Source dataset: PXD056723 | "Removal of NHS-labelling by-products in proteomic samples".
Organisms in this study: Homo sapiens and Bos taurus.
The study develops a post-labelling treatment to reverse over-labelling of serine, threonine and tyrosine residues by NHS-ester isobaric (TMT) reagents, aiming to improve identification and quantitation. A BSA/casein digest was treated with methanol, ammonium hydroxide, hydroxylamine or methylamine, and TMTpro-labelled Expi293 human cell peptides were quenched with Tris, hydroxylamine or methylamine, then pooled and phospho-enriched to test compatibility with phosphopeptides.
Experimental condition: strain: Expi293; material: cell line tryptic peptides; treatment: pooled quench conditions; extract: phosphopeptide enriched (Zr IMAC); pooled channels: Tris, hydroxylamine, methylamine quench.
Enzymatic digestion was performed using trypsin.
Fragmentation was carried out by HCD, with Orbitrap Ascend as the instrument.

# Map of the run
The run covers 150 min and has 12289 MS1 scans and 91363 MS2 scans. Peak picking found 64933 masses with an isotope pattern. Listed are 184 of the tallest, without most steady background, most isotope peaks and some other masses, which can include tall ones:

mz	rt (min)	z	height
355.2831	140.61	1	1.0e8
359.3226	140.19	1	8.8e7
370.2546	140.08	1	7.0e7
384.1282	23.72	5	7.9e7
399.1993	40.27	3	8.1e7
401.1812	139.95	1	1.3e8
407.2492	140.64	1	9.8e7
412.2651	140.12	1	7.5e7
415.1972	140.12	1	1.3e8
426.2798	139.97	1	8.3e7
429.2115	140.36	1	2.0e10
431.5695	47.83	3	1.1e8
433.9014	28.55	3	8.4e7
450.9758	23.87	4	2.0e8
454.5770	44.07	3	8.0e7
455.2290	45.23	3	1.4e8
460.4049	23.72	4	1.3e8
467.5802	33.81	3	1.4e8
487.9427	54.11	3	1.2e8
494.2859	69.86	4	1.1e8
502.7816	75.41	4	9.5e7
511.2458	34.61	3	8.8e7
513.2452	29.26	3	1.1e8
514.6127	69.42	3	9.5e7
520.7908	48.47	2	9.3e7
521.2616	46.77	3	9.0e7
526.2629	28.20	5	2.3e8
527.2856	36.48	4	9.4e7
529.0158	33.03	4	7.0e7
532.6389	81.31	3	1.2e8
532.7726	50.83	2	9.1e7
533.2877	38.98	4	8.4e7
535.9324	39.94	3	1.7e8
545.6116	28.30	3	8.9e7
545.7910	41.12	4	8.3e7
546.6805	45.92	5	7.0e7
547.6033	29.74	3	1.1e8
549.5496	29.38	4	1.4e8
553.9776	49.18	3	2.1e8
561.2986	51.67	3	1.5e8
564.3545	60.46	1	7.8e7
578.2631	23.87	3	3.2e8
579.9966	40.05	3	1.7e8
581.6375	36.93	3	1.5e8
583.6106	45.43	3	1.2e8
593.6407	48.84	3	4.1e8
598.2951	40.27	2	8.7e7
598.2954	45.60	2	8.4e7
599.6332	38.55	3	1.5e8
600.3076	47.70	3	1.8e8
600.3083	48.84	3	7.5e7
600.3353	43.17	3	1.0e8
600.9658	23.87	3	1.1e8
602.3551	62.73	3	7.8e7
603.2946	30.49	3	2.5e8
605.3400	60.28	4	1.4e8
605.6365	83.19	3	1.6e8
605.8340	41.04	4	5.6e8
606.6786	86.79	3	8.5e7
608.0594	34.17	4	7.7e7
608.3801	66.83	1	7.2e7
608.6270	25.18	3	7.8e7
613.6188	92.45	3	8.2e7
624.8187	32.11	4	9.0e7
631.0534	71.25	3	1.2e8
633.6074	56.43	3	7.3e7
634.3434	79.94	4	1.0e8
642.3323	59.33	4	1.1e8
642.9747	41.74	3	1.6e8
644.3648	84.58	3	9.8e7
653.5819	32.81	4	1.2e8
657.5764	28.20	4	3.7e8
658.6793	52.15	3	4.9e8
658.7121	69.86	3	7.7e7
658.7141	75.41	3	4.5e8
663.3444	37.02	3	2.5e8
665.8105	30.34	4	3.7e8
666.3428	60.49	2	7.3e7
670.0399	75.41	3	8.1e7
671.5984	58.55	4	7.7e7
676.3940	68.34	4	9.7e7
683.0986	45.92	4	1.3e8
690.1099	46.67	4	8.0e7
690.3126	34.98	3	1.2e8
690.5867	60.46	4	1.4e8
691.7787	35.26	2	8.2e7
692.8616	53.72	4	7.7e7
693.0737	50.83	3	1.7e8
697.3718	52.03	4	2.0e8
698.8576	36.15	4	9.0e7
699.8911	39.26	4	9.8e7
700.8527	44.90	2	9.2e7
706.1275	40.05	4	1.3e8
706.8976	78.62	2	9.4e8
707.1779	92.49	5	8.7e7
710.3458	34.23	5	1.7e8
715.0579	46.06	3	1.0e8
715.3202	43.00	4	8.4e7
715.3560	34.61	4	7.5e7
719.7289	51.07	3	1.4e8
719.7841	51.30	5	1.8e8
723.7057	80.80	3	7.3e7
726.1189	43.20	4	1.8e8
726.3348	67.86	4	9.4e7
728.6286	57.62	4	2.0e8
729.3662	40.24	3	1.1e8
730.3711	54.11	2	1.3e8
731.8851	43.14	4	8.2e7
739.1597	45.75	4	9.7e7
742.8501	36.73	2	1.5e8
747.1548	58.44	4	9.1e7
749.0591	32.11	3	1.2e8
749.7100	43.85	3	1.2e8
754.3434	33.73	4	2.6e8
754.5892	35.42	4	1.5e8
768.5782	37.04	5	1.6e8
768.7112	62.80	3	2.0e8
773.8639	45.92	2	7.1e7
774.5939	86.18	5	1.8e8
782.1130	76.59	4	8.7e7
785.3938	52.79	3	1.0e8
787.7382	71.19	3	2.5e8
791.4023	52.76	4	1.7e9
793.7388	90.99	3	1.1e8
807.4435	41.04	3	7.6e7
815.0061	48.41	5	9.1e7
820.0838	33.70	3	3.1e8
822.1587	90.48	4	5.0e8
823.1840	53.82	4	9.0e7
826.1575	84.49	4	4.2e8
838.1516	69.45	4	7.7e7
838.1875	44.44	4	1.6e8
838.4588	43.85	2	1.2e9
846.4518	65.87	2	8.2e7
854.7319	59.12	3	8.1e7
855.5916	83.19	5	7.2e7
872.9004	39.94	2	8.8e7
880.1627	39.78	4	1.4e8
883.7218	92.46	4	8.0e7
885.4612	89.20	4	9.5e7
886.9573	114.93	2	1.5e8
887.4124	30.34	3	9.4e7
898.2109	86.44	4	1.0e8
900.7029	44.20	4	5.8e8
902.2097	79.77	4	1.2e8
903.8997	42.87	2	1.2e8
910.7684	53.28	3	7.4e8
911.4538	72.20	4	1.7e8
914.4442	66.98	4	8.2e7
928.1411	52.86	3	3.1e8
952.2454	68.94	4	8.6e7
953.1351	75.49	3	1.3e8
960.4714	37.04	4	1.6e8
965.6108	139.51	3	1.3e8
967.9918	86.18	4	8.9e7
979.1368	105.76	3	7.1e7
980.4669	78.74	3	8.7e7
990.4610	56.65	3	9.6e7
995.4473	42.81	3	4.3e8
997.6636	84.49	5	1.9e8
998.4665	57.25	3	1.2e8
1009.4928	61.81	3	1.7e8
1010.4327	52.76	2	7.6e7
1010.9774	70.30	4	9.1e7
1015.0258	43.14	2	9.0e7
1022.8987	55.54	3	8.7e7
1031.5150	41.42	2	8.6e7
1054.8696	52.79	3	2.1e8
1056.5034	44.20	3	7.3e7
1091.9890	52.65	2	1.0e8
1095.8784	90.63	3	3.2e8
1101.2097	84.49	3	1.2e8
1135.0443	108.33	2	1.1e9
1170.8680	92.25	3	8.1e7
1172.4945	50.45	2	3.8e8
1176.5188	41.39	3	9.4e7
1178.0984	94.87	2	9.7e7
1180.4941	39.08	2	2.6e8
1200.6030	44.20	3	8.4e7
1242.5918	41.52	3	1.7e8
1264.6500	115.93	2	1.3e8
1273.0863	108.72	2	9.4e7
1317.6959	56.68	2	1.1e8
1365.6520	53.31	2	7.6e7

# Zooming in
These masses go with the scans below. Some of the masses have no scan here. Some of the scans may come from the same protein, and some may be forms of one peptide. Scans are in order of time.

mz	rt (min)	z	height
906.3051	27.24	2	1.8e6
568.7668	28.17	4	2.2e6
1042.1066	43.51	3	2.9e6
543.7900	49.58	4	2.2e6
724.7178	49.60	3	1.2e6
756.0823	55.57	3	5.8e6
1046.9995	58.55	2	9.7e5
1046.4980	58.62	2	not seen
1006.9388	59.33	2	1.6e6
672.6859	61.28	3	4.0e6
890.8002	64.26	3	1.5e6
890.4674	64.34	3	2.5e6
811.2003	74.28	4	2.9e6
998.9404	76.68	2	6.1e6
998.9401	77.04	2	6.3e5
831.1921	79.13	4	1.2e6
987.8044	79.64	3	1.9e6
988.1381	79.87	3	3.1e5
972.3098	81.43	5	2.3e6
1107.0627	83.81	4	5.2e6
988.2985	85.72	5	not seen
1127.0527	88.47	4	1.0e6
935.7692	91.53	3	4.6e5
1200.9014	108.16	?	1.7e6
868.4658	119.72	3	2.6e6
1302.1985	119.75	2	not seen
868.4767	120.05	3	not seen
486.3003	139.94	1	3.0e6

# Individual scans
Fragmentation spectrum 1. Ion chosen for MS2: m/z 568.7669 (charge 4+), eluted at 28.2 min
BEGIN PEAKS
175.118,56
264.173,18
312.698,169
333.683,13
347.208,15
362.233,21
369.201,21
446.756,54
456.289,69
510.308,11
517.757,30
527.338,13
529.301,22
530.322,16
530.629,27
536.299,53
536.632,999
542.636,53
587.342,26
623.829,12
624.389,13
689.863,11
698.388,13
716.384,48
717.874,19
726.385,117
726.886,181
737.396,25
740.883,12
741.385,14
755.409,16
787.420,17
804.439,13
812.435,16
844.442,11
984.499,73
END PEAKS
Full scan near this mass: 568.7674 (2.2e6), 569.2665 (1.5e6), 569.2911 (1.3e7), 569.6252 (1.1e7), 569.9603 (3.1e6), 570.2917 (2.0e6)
Call: [TMTpro]-SHHAPMS[Phospho]PGSSGGGGQPLAR, very likely
Source protein: AT-rich interactive domain-containing protein 1A (ARID1A, O14497)
Ions assigned:
ion	m/z
y1	175.118
b3^2+	333.683
b4^2+	369.201
y4	456.289
b7-H3PO4^2+	517.757
b2	529.301
y7	698.388
b4	737.396
y8	755.409
y9	812.435

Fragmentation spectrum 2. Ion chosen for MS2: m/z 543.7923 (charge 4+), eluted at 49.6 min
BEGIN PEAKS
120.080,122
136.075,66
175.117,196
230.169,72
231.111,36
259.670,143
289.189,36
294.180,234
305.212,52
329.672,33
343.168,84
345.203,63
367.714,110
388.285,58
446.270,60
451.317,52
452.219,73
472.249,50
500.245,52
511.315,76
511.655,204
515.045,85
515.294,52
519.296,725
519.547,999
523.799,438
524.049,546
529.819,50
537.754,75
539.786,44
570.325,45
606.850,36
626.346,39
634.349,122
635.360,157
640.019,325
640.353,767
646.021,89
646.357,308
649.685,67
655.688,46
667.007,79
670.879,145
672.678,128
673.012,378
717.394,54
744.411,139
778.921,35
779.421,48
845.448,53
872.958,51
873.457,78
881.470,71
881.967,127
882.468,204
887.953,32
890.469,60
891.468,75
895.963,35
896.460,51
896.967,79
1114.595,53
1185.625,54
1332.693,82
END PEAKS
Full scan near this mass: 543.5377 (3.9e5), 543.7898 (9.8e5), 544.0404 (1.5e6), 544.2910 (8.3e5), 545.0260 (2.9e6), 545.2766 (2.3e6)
Call: [TMTpro]-GRS[Phospho]FAGNLNTYK[TMTpro]R, near certain
Source protein: ATP-dependent 6-phosphofructokinase, platelet type (PFKP, Q01813)
Ions assigned:
ion	m/z
imm. F	120.080
imm. Y	136.075
y1	175.117
b2^2+	259.670
b3-H3PO4^2+	294.180
intact tag	305.212
b3^2+	343.168
b4-H3PO4^2+	367.714
b5^2+	452.219
prec-H3PO4^4+	519.296
prec-H3PO4^4+ isotope	519.547
b7^2+	537.754
y7^2+	606.850
y8^2+	635.360
y9^2+	670.879
y10^2+	744.411
y11-H3PO4^2+	778.921
y11-H3PO4^2+ isotope	779.421

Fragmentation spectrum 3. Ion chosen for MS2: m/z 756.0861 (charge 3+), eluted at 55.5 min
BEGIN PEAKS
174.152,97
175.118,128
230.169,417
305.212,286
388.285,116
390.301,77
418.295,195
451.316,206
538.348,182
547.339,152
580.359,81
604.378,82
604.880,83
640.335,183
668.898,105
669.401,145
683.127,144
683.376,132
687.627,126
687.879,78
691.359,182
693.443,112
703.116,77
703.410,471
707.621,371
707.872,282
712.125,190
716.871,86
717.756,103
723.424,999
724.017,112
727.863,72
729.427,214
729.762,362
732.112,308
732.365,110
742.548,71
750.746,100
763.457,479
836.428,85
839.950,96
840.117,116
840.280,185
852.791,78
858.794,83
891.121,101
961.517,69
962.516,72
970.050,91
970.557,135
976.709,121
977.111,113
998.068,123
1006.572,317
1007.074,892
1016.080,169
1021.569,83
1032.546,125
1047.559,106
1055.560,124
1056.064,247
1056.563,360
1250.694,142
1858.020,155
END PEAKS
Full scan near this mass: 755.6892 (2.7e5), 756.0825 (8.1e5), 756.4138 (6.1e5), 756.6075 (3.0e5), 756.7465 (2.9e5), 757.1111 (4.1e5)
Call: [TMTpro]-IEVK[TMTpro]EES[Phospho]PQSK[TMTpro], near certain
Source protein: Protein 4.1 (EPB41, P11171)
Ions assigned:
ion	m/z
intact tag	305.212
a1	390.301
b1	418.295
y1	451.316
y2	538.348
b2	547.339
b5^2+	604.378
b5^2+ isotope	604.880
b6^2+	668.898
b6^2+ isotope	669.401
b7-H3PO4^2+	703.410
prec-H3PO4^3+	723.424
y4	763.457
y6-H3PO4	961.517
y6-H3PO4 isotope	962.516

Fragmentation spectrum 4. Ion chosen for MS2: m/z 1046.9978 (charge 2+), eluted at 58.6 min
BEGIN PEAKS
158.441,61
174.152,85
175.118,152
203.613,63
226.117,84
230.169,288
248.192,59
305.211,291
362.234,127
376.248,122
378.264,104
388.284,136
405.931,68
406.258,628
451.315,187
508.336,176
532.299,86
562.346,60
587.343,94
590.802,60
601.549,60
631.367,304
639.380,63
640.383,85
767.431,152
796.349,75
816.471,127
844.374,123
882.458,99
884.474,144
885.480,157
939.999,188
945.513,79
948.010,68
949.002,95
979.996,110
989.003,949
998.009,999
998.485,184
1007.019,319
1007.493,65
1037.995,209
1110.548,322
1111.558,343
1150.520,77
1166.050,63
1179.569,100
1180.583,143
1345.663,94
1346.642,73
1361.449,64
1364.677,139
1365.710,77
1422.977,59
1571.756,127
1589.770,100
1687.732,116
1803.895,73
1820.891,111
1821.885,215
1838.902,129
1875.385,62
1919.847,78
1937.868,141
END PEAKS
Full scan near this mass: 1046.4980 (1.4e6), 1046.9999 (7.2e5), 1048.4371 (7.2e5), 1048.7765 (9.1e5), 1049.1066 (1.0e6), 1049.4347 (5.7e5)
Call: [TMTpro]-TPQPSS[Phospho]PMDQMGK[TMTpro] as its M+1 isotope, very likely; or [TMTpro]-TPQPS[Phospho]SPMDQMGK[TMTpro] as its M+1 isotope, long shot
Source protein: AT-rich interactive domain-containing protein 1A (ARID1A, O14497)
Ions assigned for the leading candidate:
ion	m/z
intact tag	305.211
a1	378.264
b1	406.258
y1	451.315
y2	508.336
b3	631.367
y3	639.380
y3 isotope	640.383
y4	767.431
y5	882.458
b6-H3PO4	884.474
b6-H3PO4 isotope	885.480
y7	1110.548
y7 isotope	1111.558
y8-H3PO4	1179.569
y8-H3PO4 isotope	1180.583

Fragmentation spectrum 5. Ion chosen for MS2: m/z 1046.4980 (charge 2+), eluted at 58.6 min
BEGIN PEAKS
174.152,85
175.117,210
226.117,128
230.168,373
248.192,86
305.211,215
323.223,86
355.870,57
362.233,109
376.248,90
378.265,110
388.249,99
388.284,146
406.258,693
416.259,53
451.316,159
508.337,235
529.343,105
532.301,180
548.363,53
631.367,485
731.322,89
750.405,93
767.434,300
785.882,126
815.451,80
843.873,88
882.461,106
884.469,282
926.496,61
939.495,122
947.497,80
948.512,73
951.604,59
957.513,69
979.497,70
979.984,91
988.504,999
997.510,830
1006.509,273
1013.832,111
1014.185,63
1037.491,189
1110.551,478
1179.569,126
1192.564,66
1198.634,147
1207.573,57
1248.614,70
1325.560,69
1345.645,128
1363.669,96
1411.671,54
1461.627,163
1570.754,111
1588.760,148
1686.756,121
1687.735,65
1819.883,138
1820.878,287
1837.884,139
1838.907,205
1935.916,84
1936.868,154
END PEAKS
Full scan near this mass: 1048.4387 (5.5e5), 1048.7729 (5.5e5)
Call: [TMTpro]-TPQPSS[Phospho]PMDQMGK[TMTpro], near certain
Source protein: AT-rich interactive domain-containing protein 1A (ARID1A, O14497)
Ions assigned:
ion	m/z
PQ internal	226.117
intact tag	305.211
a1	378.265
b1	406.258
y1	451.316
y2	508.337
b3	631.367
y10^2+	731.322
y4-NH3	750.405
y4	767.434
b5	815.451
y12^2+	843.873
y5	882.461
b6-H3PO4	884.469
prec-H3PO4^2+	997.510
prec-H2O^2+	1037.491
y7	1110.551
y8-H3PO4	1179.569
b9	1325.560
y10	1461.627
y12-H3PO4	1588.760

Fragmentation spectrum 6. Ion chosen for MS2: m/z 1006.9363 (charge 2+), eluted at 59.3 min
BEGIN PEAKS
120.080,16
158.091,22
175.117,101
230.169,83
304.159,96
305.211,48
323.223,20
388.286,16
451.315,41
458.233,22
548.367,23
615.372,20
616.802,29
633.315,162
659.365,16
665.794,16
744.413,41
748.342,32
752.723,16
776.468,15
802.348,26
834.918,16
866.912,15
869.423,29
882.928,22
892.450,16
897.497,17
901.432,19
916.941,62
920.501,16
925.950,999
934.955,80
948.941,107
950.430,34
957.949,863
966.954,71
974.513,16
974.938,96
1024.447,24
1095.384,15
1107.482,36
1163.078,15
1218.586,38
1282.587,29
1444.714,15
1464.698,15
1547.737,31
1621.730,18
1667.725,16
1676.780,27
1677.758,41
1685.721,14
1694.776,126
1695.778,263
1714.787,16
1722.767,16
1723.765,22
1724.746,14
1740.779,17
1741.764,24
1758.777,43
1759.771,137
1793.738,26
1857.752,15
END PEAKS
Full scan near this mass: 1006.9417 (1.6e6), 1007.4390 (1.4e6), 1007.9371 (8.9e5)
Call: [Acetyl]-AS[Phospho]K[TMTpro]EM[Oxidation]FEDTVEER, near certain
Source protein: Histone-binding protein RBBP7 (RBBP7, Q16576)
Ions assigned:
ion	m/z
imm. F	120.080
y1-NH3	158.091
y1	175.117
y2	304.159
intact tag	305.211
b3-H3PO4	615.372
y5	633.315
b4-H3PO4	744.413
y6	748.342
y11-CH4SO^2+	834.918
y11^2+	866.912
y12-H3PO4^2+	901.432
prec-H3PO4^2+	957.949
prec-CH4SO^2+	974.938
y8	1024.447
y9-CH4SO	1107.482
b8-H3PO4	1282.587
b12-H3PO4	1740.779

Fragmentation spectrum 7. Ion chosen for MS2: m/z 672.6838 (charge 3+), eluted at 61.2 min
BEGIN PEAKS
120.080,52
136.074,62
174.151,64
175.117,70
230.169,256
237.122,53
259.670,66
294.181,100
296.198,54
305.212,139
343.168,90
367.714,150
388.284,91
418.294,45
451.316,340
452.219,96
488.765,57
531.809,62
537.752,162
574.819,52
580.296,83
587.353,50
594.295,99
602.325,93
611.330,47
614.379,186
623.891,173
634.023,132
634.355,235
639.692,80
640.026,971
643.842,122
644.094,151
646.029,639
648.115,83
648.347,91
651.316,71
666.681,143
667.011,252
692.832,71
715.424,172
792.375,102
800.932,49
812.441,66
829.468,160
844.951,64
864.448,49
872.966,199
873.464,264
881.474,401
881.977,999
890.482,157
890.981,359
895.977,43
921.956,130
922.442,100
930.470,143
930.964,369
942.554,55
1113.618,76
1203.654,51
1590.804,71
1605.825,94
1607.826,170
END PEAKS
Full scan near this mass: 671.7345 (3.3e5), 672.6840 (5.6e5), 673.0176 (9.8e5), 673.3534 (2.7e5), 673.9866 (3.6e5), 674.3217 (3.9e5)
Relative to scan 2, the neutral mass is about 156.11 Da lighter. Shared peaks include scan 2's b2^2+, b3^2+, b5^2+ and b7^2+.
Call: [TMTpro]-GRS[Phospho]FAGNLNTYK[TMTpro], near certain
Source protein: ATP-dependent 6-phosphofructokinase, platelet type (PFKP, Q01813)
Ions assigned:
ion	m/z
imm. F	120.080
imm. Y	136.074
b2^2+	259.670
b3-H3PO4^2+	294.181
intact tag	305.212
b3^2+	343.168
b4-H3PO4^2+	367.714
y1	451.316
b5^2+	452.219
b7-H3PO4^2+	488.765
b7^2+	537.752
b3-H3PO4	587.353
b8^2+	594.295
b9-H3PO4^2+	602.325
y2	614.379
prec-H3PO4^3+	640.026
b9^2+	651.316
prec-H2O^3+	666.681
prec-NH3^3+	667.011
b10-H2O^2+	692.832
y3	715.424
y4-NH3	812.441
y4	829.468
y5	942.554
y7	1113.618
b9-H3PO4	1203.654

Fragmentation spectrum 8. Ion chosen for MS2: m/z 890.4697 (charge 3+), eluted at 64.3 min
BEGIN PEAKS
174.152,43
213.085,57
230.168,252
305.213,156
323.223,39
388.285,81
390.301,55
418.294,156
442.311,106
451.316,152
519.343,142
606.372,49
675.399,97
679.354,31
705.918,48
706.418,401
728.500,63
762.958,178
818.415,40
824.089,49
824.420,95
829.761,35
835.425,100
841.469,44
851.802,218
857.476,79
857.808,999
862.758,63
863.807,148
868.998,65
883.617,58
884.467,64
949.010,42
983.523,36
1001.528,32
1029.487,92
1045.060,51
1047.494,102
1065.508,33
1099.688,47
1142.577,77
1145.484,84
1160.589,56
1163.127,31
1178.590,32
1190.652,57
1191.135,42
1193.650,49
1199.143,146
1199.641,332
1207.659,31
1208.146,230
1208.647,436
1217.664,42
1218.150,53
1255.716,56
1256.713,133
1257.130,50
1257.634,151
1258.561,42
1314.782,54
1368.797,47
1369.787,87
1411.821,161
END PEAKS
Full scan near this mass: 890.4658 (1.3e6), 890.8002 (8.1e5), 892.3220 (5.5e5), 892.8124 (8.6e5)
Call: [TMTpro]-LTSS[Phospho]C[Carbamidomethyl]PDLPSQTDK[TMTpro]K[TMTpro], near certain
Source protein: Syntaxin-17 (STX17, P56962)
Ions assigned:
ion	m/z
PD internal	213.085
intact tag	305.213
a1	390.301
b1	418.294
y2^2+	442.311
y1	451.316
b2	519.343
b3	606.372
b4-H3PO4	675.399
y7^2+	706.418
y8^2+	762.958
b5-H3PO4	835.425
prec-H3PO4^3+	857.808
y10^2+	868.998
y2	883.617
prec-H2O^3+	884.467
y11^2+	949.010
y12-H3PO4^2+	983.523
b7-H3PO4	1047.494
y4	1099.688
b7	1145.484
b8-H3PO4	1160.589
b9-H3PO4	1257.634
b8	1258.561
y6	1314.782
y7	1411.821

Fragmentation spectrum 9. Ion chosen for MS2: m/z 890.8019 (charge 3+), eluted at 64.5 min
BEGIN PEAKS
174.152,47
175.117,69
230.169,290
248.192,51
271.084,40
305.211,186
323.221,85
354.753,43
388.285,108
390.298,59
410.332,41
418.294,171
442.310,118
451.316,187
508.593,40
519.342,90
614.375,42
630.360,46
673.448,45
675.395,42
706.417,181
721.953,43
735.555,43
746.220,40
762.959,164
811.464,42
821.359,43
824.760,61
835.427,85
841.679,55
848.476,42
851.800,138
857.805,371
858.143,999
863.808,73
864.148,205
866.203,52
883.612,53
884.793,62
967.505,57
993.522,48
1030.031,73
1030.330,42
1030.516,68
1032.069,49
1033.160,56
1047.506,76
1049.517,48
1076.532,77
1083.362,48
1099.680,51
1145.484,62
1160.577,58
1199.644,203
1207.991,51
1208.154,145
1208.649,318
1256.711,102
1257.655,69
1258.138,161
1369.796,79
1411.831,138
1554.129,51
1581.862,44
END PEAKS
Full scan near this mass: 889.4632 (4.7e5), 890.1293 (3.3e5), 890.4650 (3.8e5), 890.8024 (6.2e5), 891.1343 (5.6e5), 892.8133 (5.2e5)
Call: [TMTpro]-LTSS[Phospho]C[Carbamidomethyl]PDLPSQTDK[TMTpro]K[TMTpro] as its M+1 isotope, toss-up; or [TMTpro]-LTS[Phospho]SC[Carbamidomethyl]PDLPSQTDK[TMTpro]K[TMTpro] as its M+1 isotope, toss-up
Source protein: Syntaxin-17 (STX17, P56962)
Ions assigned for the leading candidate:
ion	m/z
intact tag	305.211
a1	390.298
b1	418.294
y2^2+	442.310
y1	451.316
b2	519.342
y5^2+	614.375
b4-H3PO4	675.395
y7^2+	706.417
y8^2+	762.959
y9-H2O^2+	811.464
b5-H3PO4	835.427
prec-H3PO4^3+	857.805
prec-H3PO4^3+ isotope	858.143
y2	883.612
prec-NH3^3+	884.793
b7-H3PO4	1047.506
y4	1099.680
b7	1145.484
b8-H3PO4	1160.577
y7	1411.831

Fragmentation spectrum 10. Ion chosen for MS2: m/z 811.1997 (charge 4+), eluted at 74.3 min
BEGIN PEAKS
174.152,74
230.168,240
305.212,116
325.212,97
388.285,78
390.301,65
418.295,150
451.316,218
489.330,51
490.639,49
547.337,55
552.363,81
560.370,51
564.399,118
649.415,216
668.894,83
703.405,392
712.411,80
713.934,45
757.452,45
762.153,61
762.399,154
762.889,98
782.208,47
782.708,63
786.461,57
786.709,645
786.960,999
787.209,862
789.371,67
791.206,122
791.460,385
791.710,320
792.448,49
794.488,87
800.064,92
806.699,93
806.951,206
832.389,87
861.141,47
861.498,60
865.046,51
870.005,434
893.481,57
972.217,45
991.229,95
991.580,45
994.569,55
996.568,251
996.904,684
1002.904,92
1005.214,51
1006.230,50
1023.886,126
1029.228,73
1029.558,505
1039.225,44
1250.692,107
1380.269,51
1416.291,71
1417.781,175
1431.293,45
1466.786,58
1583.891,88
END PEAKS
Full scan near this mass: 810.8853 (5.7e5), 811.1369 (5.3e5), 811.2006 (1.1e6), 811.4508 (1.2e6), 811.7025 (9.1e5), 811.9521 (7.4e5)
Compared with scan 3, the neutral mass is about 975.53 Da heavier. Shared peaks include scan 3's b1, b2, b6^2+ and y1.
Call: [TMTpro]-IEVK[TMTpro]EES[Phospho]PQSK[TMTpro]AETELK[TMTpro], near certain
Source protein: Protein 4.1 (EPB41, P11171)
Ions assigned:
ion	m/z
intact tag	305.212
a1	390.301
b1	418.295
y1	451.316
b2	547.337
y2	564.399
b6^2+	668.894
b7-H3PO4^2+	703.405
y7^2+	713.934
y8^2+	757.452
prec-H3PO4^4+	786.709
prec-H3PO4^4+ isotope	786.960
prec-H3PO4^4+ 2nd isotope	787.209
y4	794.488
prec-H2O^4+	806.699
prec-NH3^4+	806.951
y10-NH3^2+	861.498
y10^2+	870.005
y6	994.569

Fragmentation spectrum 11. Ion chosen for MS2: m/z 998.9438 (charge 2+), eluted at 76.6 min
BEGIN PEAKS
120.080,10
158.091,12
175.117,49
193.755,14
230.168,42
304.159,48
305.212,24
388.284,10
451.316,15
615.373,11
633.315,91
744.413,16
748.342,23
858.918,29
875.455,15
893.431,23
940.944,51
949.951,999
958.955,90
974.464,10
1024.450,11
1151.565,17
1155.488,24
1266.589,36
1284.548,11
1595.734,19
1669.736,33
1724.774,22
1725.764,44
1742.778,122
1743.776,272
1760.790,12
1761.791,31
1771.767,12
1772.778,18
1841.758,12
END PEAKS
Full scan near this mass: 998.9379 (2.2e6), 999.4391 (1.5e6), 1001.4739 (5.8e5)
Compared with scan 6, this peptide measures about 15.98 Da lighter. Shared peaks include that scan's y1, y2, y5, y6 and y8. Moved by the same mass, divided by the ion's charge: that scan's y11^2+ to 858.918.
Call: [Acetyl]-AS[Phospho]K[TMTpro]EMFEDTVEER, near certain
Source protein: Histone-binding protein RBBP7 (RBBP7, Q16576)
Ions assigned:
ion	m/z
imm. F	120.080
y1-NH3	158.091
y1	175.117
y2	304.159
intact tag	305.212
b3-H3PO4	615.373
y5	633.315
b4-H3PO4	744.413
y6	748.342
y11^2+	858.918
b5-H3PO4	875.455
y12-H3PO4^2+	893.431
prec-H3PO4^2+	949.951
y8	1024.450
b7-H3PO4	1151.565
y9	1155.488
b8-H3PO4	1266.589
b11-H3PO4	1595.734
b12-H3PO4	1724.774
b12-H3PO4 isotope	1725.764

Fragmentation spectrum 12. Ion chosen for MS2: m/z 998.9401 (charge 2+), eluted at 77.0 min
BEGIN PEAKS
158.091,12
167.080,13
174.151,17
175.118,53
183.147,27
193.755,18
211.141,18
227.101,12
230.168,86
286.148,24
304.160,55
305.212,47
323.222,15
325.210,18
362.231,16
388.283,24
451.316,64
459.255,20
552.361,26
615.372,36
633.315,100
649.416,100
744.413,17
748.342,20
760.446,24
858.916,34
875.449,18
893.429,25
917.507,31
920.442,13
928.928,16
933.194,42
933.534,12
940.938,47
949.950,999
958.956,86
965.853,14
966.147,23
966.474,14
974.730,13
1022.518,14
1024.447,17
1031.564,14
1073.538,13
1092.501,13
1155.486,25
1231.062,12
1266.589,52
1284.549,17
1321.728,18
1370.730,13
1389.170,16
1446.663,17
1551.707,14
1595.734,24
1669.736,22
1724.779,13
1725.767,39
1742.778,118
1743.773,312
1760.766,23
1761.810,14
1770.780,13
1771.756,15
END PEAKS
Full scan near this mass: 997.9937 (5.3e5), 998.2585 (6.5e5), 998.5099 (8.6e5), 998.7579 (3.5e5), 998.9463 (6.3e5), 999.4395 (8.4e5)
Same precursor as scan 11 and at about the same time. The peaks in common include that scan's y1, y2, y5, y6, y8, y9 and y11^2+.
Call: [Acetyl]-AS[Phospho]K[TMTpro]EMFEDTVEER, near certain
Source protein: Histone-binding protein RBBP7 (RBBP7, Q16576)
Ions assigned:
ion	m/z
y1-NH3	158.091
y1	175.118
y2-H2O	286.148
y2	304.160
intact tag	305.212
b3-H3PO4	615.372
y5	633.315
b4-H3PO4	744.413
y6	748.342
y11^2+	858.916
b5-H3PO4	875.449
y12-H3PO4^2+	893.429
prec-H3PO4^2+	949.950
b6-H3PO4	1022.518
y8	1024.447
y9	1155.486
b8-H3PO4	1266.589
y10	1284.549
b11-H3PO4	1595.734
b12-H3PO4	1724.779

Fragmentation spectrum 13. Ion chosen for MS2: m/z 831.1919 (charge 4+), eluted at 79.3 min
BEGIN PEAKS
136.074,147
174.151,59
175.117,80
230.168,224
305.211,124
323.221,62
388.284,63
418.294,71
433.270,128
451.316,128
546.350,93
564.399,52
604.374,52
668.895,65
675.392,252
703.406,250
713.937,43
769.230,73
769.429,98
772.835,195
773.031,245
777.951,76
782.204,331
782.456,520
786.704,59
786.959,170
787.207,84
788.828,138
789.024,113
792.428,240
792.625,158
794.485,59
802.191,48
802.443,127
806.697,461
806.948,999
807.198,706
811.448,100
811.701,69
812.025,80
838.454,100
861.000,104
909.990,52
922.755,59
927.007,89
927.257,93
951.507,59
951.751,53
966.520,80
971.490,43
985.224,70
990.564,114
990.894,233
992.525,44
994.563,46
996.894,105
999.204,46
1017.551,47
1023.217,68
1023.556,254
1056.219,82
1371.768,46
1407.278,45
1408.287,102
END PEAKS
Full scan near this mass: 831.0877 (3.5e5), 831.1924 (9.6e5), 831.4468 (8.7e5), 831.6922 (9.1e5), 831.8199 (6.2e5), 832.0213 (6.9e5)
Relative to scan 10, this peptide measures about 79.97 Da heavier. The peaks in common include scan 10's b1, b6^2+, y1, y2, y4, y6 and y7^2+. Shifted by that mass, divided by the ion's charge: that scan's y10^2+ to 909.990.
Call: [TMTpro]-IEVK[TMTpro]EES[Phospho]PQS[Phospho]K[TMTpro]AETELK[TMTpro], near certain
Source protein: Protein 4.1 (EPB41, P11171)
Ions assigned:
ion	m/z
intact tag	305.211
b1	418.294
y1	451.316
y2	564.399
b5^2+	604.374
b6^2+	668.895
b7-H3PO4^2+	703.406
y7^2+	713.937
y4	794.485
prec-H3PO4^4+	806.697
prec-H3PO4^4+ isotope	806.948
prec-H3PO4^4+ 2nd isotope	807.198
y10-H3PO4^2+	861.000
y10^2+	909.990
y6	994.563

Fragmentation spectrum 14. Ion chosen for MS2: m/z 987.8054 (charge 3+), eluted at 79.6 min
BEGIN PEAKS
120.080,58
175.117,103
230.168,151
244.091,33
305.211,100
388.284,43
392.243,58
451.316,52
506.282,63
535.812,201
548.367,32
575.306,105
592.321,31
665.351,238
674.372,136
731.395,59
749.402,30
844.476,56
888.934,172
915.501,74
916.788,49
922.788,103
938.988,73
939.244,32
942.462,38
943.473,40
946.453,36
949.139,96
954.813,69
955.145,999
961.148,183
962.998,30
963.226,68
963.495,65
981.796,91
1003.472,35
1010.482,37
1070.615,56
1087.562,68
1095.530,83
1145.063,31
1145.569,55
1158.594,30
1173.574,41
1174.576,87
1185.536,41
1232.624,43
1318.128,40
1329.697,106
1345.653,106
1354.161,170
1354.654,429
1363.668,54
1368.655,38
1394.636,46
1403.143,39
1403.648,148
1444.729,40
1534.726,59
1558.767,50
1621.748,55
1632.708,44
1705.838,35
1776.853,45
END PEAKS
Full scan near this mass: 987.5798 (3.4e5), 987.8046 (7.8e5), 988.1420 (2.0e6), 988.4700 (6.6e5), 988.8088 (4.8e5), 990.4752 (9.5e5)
Call: [TMTpro]-SNS[Phospho]VGIQDAFNDGSDSTFQK[TMTpro]R, near certain
Source protein: AT-rich interactive domain-containing protein 1A (ARID1A, O14497)
Ions assigned:
ion	m/z
imm. F	120.080
y1	175.117
QD internal	244.091
intact tag	305.211
b1	392.243
b2	506.282
y6^2+	535.812
b3-H3PO4	575.306
y9^2+	665.351
b4-H3PO4	674.372
b5-H3PO4	731.395
b6-H3PO4	844.476
y13^2+	888.934
b6	942.462
b6 isotope	943.473
y14^2+	946.453
prec-H3PO4^3+	955.145
prec-H2O^3+	981.796
y15^2+	1010.482
y6	1070.615
b8-H3PO4	1087.562
y17^2+	1095.530
y18^2+	1145.063
y18^2+ isotope	1145.569
b9-H3PO4	1158.594
b8	1185.536
y9	1329.697
b10	1403.648
y10	1444.729
b12-H3PO4	1534.726
y11	1558.767
b12	1632.708
y12	1705.838
y13	1776.853

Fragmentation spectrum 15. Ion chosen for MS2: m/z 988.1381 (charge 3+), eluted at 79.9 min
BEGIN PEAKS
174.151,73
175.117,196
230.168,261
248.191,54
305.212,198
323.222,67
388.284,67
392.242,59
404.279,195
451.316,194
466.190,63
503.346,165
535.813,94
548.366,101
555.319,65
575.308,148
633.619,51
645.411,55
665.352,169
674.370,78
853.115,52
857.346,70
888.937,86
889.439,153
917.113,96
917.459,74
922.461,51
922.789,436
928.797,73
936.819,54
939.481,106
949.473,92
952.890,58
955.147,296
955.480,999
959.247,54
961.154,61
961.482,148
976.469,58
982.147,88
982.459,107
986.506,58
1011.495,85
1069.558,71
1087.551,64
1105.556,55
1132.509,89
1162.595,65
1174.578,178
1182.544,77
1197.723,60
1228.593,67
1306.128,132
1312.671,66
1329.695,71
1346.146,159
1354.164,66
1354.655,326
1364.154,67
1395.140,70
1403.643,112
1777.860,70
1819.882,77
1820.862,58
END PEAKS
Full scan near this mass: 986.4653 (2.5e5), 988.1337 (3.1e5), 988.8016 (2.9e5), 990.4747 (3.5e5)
Call: [TMTpro]-SNS[Phospho]VGIQDAFNDGSDSTFQK[TMTpro]R as its M+1 isotope, likely; or [TMTpro]-SNS[Phospho]VGIQDAFN[Deamidated]DGSDSTFQK[TMTpro]R, long shot
Source protein: AT-rich interactive domain-containing protein 1A (ARID1A, O14497)
Ions assigned for the leading candidate:
ion	m/z
y1	175.117
intact tag	305.212
b1	392.242
y6^2+	535.813
b3-H3PO4	575.308
y9^2+	665.352
b4-H3PO4	674.370
y13^2+	888.937
y13^2+ isotope	889.439
prec-H3PO4^3+	955.147
prec-H3PO4^3+ isotope	955.480
b8-H3PO4	1087.551
y9-NH3	1312.671
y9	1329.695
b10	1403.643

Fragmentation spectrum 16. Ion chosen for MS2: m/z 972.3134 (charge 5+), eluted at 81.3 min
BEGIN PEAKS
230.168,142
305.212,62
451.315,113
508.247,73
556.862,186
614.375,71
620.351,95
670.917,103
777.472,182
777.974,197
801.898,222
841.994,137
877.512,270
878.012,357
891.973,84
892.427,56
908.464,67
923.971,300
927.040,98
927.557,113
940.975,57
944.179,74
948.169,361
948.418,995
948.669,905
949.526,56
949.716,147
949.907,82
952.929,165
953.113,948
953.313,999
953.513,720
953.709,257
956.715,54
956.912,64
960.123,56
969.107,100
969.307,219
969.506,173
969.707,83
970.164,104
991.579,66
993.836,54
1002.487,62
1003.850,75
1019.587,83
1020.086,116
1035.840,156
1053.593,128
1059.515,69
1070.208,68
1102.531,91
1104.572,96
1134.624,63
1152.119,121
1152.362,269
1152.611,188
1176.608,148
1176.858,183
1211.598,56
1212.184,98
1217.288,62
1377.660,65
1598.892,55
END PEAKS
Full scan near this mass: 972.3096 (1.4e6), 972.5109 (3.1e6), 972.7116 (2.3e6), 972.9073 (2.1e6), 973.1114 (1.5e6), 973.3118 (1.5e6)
Call: [TMTpro]-SLDGAAAVDSADRS[Phospho]PRPTSAPAITQGQVAEGGVLDASAK[TMTpro]K[TMTpro], likely
Source protein: Protein 4.1 (EPB41, P11171), if the peptide is right
Ions assigned:
ion	m/z
intact tag	305.212
y1	451.315
y5^2+	556.862
y6^2+	614.375
b3	620.351
y7^2+	670.917
y10^2+	777.472
y10^2+ isotope	777.974
b14-H3PO4^2+	801.898
y11^2+	841.994
y12^2+	877.512
y12^2+ isotope	878.012
y13^2+	927.040
b27^3+	1002.487
y15^2+	1019.587
y15^2+ isotope	1020.086
b9	1104.572
b12	1377.660

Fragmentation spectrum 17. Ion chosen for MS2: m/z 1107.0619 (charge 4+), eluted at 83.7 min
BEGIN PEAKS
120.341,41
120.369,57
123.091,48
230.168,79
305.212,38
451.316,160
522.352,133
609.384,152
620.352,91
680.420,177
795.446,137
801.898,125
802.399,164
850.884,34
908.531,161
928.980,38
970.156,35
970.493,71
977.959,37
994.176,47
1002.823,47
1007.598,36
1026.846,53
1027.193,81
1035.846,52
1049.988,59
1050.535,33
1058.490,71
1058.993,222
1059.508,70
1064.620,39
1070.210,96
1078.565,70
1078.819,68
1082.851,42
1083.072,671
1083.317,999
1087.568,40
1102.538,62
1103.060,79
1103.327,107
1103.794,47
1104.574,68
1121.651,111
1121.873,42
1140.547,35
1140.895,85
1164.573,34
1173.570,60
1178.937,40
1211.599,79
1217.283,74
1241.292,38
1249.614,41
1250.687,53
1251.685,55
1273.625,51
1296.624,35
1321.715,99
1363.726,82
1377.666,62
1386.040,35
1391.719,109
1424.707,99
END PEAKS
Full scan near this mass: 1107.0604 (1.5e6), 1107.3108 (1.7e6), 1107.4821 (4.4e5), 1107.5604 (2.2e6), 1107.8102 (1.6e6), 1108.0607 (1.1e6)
Call: [TMTpro]-SLDGAAAVDSADRS[Phospho]PRPTSAPAITQGQVAEGGVLDASAK[TMTpro], very likely
Source protein: Protein 4.1 (EPB41, P11171)
Ions assigned:
ion	m/z
intact tag	305.212
y1	451.316
y2	522.352
y3	609.384
b3	620.352
y4	680.420
y5	795.446
b14-H3PO4^2+	801.898
b14-H3PO4^2+ isotope	802.399
b14^2+	850.884
y6	908.531
y7	1007.598
y8	1064.620
b9	1104.574
y10	1250.687
y10 isotope	1251.685
y11	1321.715
b12	1377.666

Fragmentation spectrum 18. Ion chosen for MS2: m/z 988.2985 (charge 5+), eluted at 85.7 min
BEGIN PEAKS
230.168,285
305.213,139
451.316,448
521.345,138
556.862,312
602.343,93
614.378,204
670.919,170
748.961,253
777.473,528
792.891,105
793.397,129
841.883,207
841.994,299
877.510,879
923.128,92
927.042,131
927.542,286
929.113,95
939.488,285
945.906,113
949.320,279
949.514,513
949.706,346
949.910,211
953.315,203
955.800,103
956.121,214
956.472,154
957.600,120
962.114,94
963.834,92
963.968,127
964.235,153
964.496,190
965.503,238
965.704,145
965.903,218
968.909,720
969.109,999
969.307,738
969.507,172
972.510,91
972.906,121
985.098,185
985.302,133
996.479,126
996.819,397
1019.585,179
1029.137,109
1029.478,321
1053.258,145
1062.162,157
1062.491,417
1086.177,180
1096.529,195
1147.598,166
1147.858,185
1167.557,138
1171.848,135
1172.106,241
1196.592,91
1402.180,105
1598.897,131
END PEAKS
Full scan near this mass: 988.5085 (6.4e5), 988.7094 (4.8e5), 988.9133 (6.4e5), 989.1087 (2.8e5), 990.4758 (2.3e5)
Call: [TMTpro]-S[Phospho]LDGAAAVDSADRS[Phospho]PRPTSAPAITQGQVAEGGVLDASAK[TMTpro]K[TMTpro], toss-up; or [TMTpro]-S[Phospho]LDGAAAVDS[Phospho]ADRSPRPTSAPAITQGQVAEGGVLDASAK[TMTpro]K[TMTpro], long shot; or [TMTpro]-SLDGAAAVDS[Phospho]ADRS[Phospho]PRPTSAPAITQGQVAEGGVLDASAK[TMTpro]K[TMTpro], long shot; or [TMTpro]-S[Phospho]LDGAAAVDSADRSPRPTS[Phospho]APAITQGQVAEGGVLDASAK[TMTpro]K[TMTpro], long shot
Source protein: Protein 4.1 (EPB41, P11171), if the peptide is right
Ions assigned for the leading candidate:
ion	m/z
intact tag	305.213
y1	451.316
y4^2+	521.345
y5^2+	556.862
b3-H3PO4	602.343
y6^2+	614.378
y7^2+	670.919
y9^2+	748.961
y10^2+	777.473
b14-H3PO4^2+	841.883
y11^2+	841.994
y12^2+	877.510
y13^2+	927.042
y13^2+ isotope	927.542
y15^2+	1019.585
b27^3+	1029.137
b27^3+ isotope	1029.478
y26^3+	1053.258
b28^3+	1062.162
b28^3+ isotope	1062.491
b31^3+	1147.858

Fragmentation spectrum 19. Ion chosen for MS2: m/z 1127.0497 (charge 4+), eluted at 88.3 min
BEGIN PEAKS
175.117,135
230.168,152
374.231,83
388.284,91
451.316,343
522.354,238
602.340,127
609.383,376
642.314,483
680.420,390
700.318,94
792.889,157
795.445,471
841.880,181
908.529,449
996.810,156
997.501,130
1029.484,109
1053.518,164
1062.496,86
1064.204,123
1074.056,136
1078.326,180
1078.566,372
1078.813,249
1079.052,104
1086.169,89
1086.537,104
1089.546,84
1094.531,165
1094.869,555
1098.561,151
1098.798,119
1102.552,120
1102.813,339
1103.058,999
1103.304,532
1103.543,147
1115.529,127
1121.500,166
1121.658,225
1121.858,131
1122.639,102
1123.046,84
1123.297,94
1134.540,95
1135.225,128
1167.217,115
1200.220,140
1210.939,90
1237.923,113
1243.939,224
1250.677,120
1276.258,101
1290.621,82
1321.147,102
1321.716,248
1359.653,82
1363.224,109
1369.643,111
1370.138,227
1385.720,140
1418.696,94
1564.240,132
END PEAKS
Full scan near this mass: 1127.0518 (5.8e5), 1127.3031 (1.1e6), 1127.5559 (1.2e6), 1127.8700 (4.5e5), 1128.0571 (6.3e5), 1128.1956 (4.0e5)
Compared with scan 17, this peptide measures about 79.95 Da heavier. The peaks in common include scan 17's y1, y2, y3, y4, y5, y6, y10 and y11. Shifted by that mass: scan 17's b3 to 700.318.
Call: [TMTpro]-S[Phospho]LDGAAAVDSADRS[Phospho]PRPTSAPAITQGQVAEGGVLDASAK[TMTpro], likely
Source protein: Protein 4.1 (EPB41, P11171), if the peptide is right
Ions assigned:
ion	m/z
y1	451.316
y2	522.354
b3-H3PO4	602.340
y3	609.383
y4	680.420
b3	700.318
y5	795.445
b14-H3PO4^2+	841.880
y6	908.529
prec-H3PO4^4+	1102.552
y10	1250.677
y11	1321.716
b12-H3PO4	1359.653
y25^2+	1363.224

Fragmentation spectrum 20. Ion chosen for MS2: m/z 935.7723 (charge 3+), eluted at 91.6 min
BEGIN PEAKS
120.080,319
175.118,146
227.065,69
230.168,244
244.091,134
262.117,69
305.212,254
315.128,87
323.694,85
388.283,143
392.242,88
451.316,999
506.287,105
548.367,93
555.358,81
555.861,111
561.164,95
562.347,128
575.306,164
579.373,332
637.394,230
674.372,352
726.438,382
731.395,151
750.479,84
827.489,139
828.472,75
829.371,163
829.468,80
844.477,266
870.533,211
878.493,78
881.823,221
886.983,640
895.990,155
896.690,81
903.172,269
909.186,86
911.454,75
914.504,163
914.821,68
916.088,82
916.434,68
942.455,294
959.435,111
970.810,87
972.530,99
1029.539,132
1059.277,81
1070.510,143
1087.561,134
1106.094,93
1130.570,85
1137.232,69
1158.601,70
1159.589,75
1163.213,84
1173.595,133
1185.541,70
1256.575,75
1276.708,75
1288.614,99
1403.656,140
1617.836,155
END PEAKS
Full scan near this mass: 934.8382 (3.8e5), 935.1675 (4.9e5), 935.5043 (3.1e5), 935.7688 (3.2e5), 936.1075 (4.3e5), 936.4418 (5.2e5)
Against scan 14, this peptide measures about 156.10 Da lighter. The peaks in common include that scan's b1, b2, b6, b8 and b10. Moved by the same mass: scan 14's y9 to 1173.595 (y8 here), y10 to 1288.614 (y9 here).
Call: [TMTpro]-SNS[Phospho]VGIQDAFNDGSDSTFQK[TMTpro], near certain
Source protein: AT-rich interactive domain-containing protein 1A (ARID1A, O14497)
Ions assigned:
ion	m/z
imm. F	120.080
QD internal	244.091
FN internal	262.117
intact tag	305.212
QDA internal	315.128
b1	392.242
y1	451.316
b2	506.287
y2-NH3	562.347
b3-H3PO4	575.306
y2	579.373
b4-H3PO4	674.372
y3	726.438
b5-H3PO4	731.395
y4	827.489
b5	829.371
b6-H3PO4	844.477
b6	942.455
b7-H3PO4	972.530
y6	1029.539
b7	1070.510
b8-H3PO4	1087.561
b9-H3PO4	1158.601
y8	1173.595
b8	1185.541
b9	1256.575
y9	1288.614
b10	1403.656

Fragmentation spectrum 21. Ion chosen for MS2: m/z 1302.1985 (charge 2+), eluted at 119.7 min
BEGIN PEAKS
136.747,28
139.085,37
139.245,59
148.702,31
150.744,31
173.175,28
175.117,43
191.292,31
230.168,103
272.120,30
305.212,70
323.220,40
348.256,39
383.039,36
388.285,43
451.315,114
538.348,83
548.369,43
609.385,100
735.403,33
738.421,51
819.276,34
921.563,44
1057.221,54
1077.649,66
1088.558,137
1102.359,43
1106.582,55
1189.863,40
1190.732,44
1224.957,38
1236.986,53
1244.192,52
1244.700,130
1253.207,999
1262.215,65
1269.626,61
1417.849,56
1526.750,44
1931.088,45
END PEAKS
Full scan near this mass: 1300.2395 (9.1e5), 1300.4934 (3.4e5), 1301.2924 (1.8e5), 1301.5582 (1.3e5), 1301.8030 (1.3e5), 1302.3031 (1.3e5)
Call: [TMTpro]-SNS[Phospho]RLEDQVIGVALQASK[TMTpro], toss-up; or [TMTpro]-S[Phospho]NSRLEDQVIGVALQASK[TMTpro], toss-up
Source protein: Glutamine and serine-rich protein 1 (QSER1, Q2KHR3)
Ions assigned for the leading candidate:
ion	m/z
intact tag	305.212
y1	451.315
y2	538.348
y3	609.385
y6	921.563
y8	1077.649
b7-H3PO4	1088.558
y17^2+	1106.582
y9	1190.732
prec-H3PO4^2+	1253.207
y11	1417.849
b10	1526.750
y15	1931.088

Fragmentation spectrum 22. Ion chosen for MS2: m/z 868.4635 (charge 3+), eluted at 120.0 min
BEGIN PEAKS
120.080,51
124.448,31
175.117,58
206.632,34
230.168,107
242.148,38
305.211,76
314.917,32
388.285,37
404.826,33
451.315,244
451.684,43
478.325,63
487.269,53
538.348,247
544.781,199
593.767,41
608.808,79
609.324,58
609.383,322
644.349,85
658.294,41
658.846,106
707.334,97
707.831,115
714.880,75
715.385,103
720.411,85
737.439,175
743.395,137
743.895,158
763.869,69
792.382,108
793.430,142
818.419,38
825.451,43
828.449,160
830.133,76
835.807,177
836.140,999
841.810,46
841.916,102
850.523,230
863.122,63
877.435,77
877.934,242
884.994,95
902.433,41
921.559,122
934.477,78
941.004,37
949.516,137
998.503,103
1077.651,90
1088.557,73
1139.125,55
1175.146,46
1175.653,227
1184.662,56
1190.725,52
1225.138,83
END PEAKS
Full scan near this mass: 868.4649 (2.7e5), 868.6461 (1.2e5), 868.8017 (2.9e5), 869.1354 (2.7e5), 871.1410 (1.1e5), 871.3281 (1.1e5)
Call: [TMTpro]-S[Phospho]NSRLEDQVIGVALQASK[TMTpro], likely; or [TMTpro]-SNS[Phospho]RLEDQVIGVALQASK[TMTpro], long shot
Source protein: Glutamine and serine-rich protein 1 (QSER1, Q2KHR3)
Ions assigned for the leading candidate:
ion	m/z
LQ internal	242.148
intact tag	305.211
y1	451.315
b6-H3PO4^2+	487.269
y2	538.348
b7-H3PO4^2+	544.781
b7^2+	593.767
b8-H3PO4^2+	608.808
y3	609.383
b9^2+	707.334
b9^2+ isotope	707.831
b10-H3PO4^2+	714.880
b10-H3PO4^2+ isotope	715.385
y4-NH3	720.411
y4	737.439
b11-H3PO4^2+	743.395
b11-H3PO4^2+ isotope	743.895
b10^2+	763.869
b11^2+	792.382
b13-H3PO4^2+	828.449
prec-H3PO4^3+	835.807
b12^2+	841.916
y5	850.523
b13^2+	877.435
b14-H3PO4^2+	884.994
y6	921.559
y8	1077.651
b7-H3PO4	1088.557
y9	1190.725

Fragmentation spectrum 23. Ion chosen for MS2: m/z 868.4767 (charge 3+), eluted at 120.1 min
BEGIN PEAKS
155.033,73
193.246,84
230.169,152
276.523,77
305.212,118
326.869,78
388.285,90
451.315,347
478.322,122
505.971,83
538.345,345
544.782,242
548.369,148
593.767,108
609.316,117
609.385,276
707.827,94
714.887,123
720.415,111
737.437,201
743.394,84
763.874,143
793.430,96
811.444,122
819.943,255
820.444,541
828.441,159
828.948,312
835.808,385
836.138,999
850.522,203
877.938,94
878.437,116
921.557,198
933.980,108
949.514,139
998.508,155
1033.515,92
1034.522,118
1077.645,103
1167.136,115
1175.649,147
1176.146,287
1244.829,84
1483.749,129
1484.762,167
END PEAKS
Call: [TMTpro]-S[Phospho]NSRLEDQVIGVALQASK[TMTpro], toss-up; or [TMTpro]-SNS[Phospho]RLEDQVIGVALQASK[TMTpro], long shot
Source protein: Glutamine and serine-rich protein 1 (QSER1, Q2KHR3)
Ions assigned for the leading candidate:
ion	m/z
intact tag	305.212
y1	451.315
y2	538.345
b7-H3PO4^2+	544.782
b7^2+	593.767
y3	609.385
b10-H3PO4^2+	714.887
y4-NH3	720.415
y4	737.437
b11-H3PO4^2+	743.394
b10^2+	763.874
b13-H3PO4^2+	828.441
b13-H3PO4^2+ isotope	828.948
prec-H3PO4^3+	835.808
prec-H3PO4^3+ isotope	836.138
y5	850.522
y6	921.557
b14^2+	933.980
b16^2+	1033.515
y8	1077.645

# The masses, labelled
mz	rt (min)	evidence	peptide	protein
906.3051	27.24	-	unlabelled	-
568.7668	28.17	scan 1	[TMTpro]-SHHAPMS[Phospho]PGSSGGGGQPLAR	ARID1A
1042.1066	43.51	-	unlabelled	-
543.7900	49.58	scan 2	[TMTpro]-GRS[Phospho]FAGNLNTYK[TMTpro]R	PFKP
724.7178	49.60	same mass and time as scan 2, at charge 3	[TMTpro]-GRS[Phospho]FAGNLNTYK[TMTpro]R	PFKP
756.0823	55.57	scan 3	[TMTpro]-IEVK[TMTpro]EES[Phospho]PQSK[TMTpro]	EPB41
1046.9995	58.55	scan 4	[TMTpro]-TPQPSS[Phospho]PMDQMGK[TMTpro] as its M+1 isotope (site uncertain)	ARID1A
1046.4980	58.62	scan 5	[TMTpro]-TPQPSS[Phospho]PMDQMGK[TMTpro]	ARID1A
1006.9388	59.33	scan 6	[Acetyl]-AS[Phospho]K[TMTpro]EM[Oxidation]FEDTVEER	RBBP7
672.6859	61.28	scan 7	[TMTpro]-GRS[Phospho]FAGNLNTYK[TMTpro]	PFKP
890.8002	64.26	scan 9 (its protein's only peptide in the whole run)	[TMTpro]-LTSS[Phospho]C[Carbamidomethyl]PDLPSQTDK[TMTpro]K[TMTpro] as its M+1 isotope (site uncertain)	STX17 (rests on one peptide)
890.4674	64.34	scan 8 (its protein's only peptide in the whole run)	[TMTpro]-LTSS[Phospho]C[Carbamidomethyl]PDLPSQTDK[TMTpro]K[TMTpro]	STX17 (rests on one peptide)
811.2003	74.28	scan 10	[TMTpro]-IEVK[TMTpro]EES[Phospho]PQSK[TMTpro]AETELK[TMTpro]	EPB41
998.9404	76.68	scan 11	[Acetyl]-AS[Phospho]K[TMTpro]EMFEDTVEER	RBBP7
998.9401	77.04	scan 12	[Acetyl]-AS[Phospho]K[TMTpro]EMFEDTVEER	RBBP7
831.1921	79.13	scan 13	[TMTpro]-IEVK[TMTpro]EES[Phospho]PQS[Phospho]K[TMTpro]AETELK[TMTpro]	EPB41
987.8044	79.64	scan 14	[TMTpro]-SNS[Phospho]VGIQDAFNDGSDSTFQK[TMTpro]R	ARID1A
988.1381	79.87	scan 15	[TMTpro]-SNS[Phospho]VGIQDAFNDGSDSTFQK[TMTpro]R as its M+1 isotope (uncertain)	ARID1A
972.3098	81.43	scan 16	[TMTpro]-SLDGAAAVDSADRS[Phospho]PRPTSAPAITQGQVAEGGVLDASAK[TMTpro]K[TMTpro] (uncertain)	EPB41, if the peptide is right
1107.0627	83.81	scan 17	[TMTpro]-SLDGAAAVDSADRS[Phospho]PRPTSAPAITQGQVAEGGVLDASAK[TMTpro]	EPB41
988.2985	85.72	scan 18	[TMTpro]-S[Phospho]LDGAAAVDSADRS[Phospho]PRPTSAPAITQGQVAEGGVLDASAK[TMTpro]K[TMTpro] (uncertain)	EPB41, if the peptide is right
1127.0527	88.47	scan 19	[TMTpro]-S[Phospho]LDGAAAVDSADRS[Phospho]PRPTSAPAITQGQVAEGGVLDASAK[TMTpro] (uncertain)	EPB41, if the peptide is right
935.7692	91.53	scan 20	[TMTpro]-SNS[Phospho]VGIQDAFNDGSDSTFQK[TMTpro]	ARID1A
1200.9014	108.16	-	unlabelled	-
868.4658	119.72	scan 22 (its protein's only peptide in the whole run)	[TMTpro]-S[Phospho]NSRLEDQVIGVALQASK[TMTpro] (site uncertain)	QSER1 (rests on one peptide)
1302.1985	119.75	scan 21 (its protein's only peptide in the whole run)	[TMTpro]-SNS[Phospho]RLEDQVIGVALQASK[TMTpro] (site uncertain)	QSER1 (rests on one peptide)
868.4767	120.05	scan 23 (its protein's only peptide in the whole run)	[TMTpro]-S[Phospho]NSRLEDQVIGVALQASK[TMTpro] (site uncertain)	QSER1 (rests on one peptide)
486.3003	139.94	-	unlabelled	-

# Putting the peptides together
- Scans 1, 4, 5, 14, 15 and 20: 4 peptides of AT-rich interactive domain-containing protein 1A (ARID1A, O14497). These scans cover residues 357-389 and 1182-1202 of its 2285 residues.
- Scans 2 and 7: 2 peptides of ATP-dependent 6-phosphofructokinase, platelet type (PFKP, Q01813). These scans cover residues 384-396 of its 784 residues.
- Scans 3, 10, 13 and 17: 3 peptides of Protein 4.1 (EPB41, P11171). These scans cover residues 182-198 and 542-580 of its 864 residues. Scans 16, 18 and 19 may belong here too.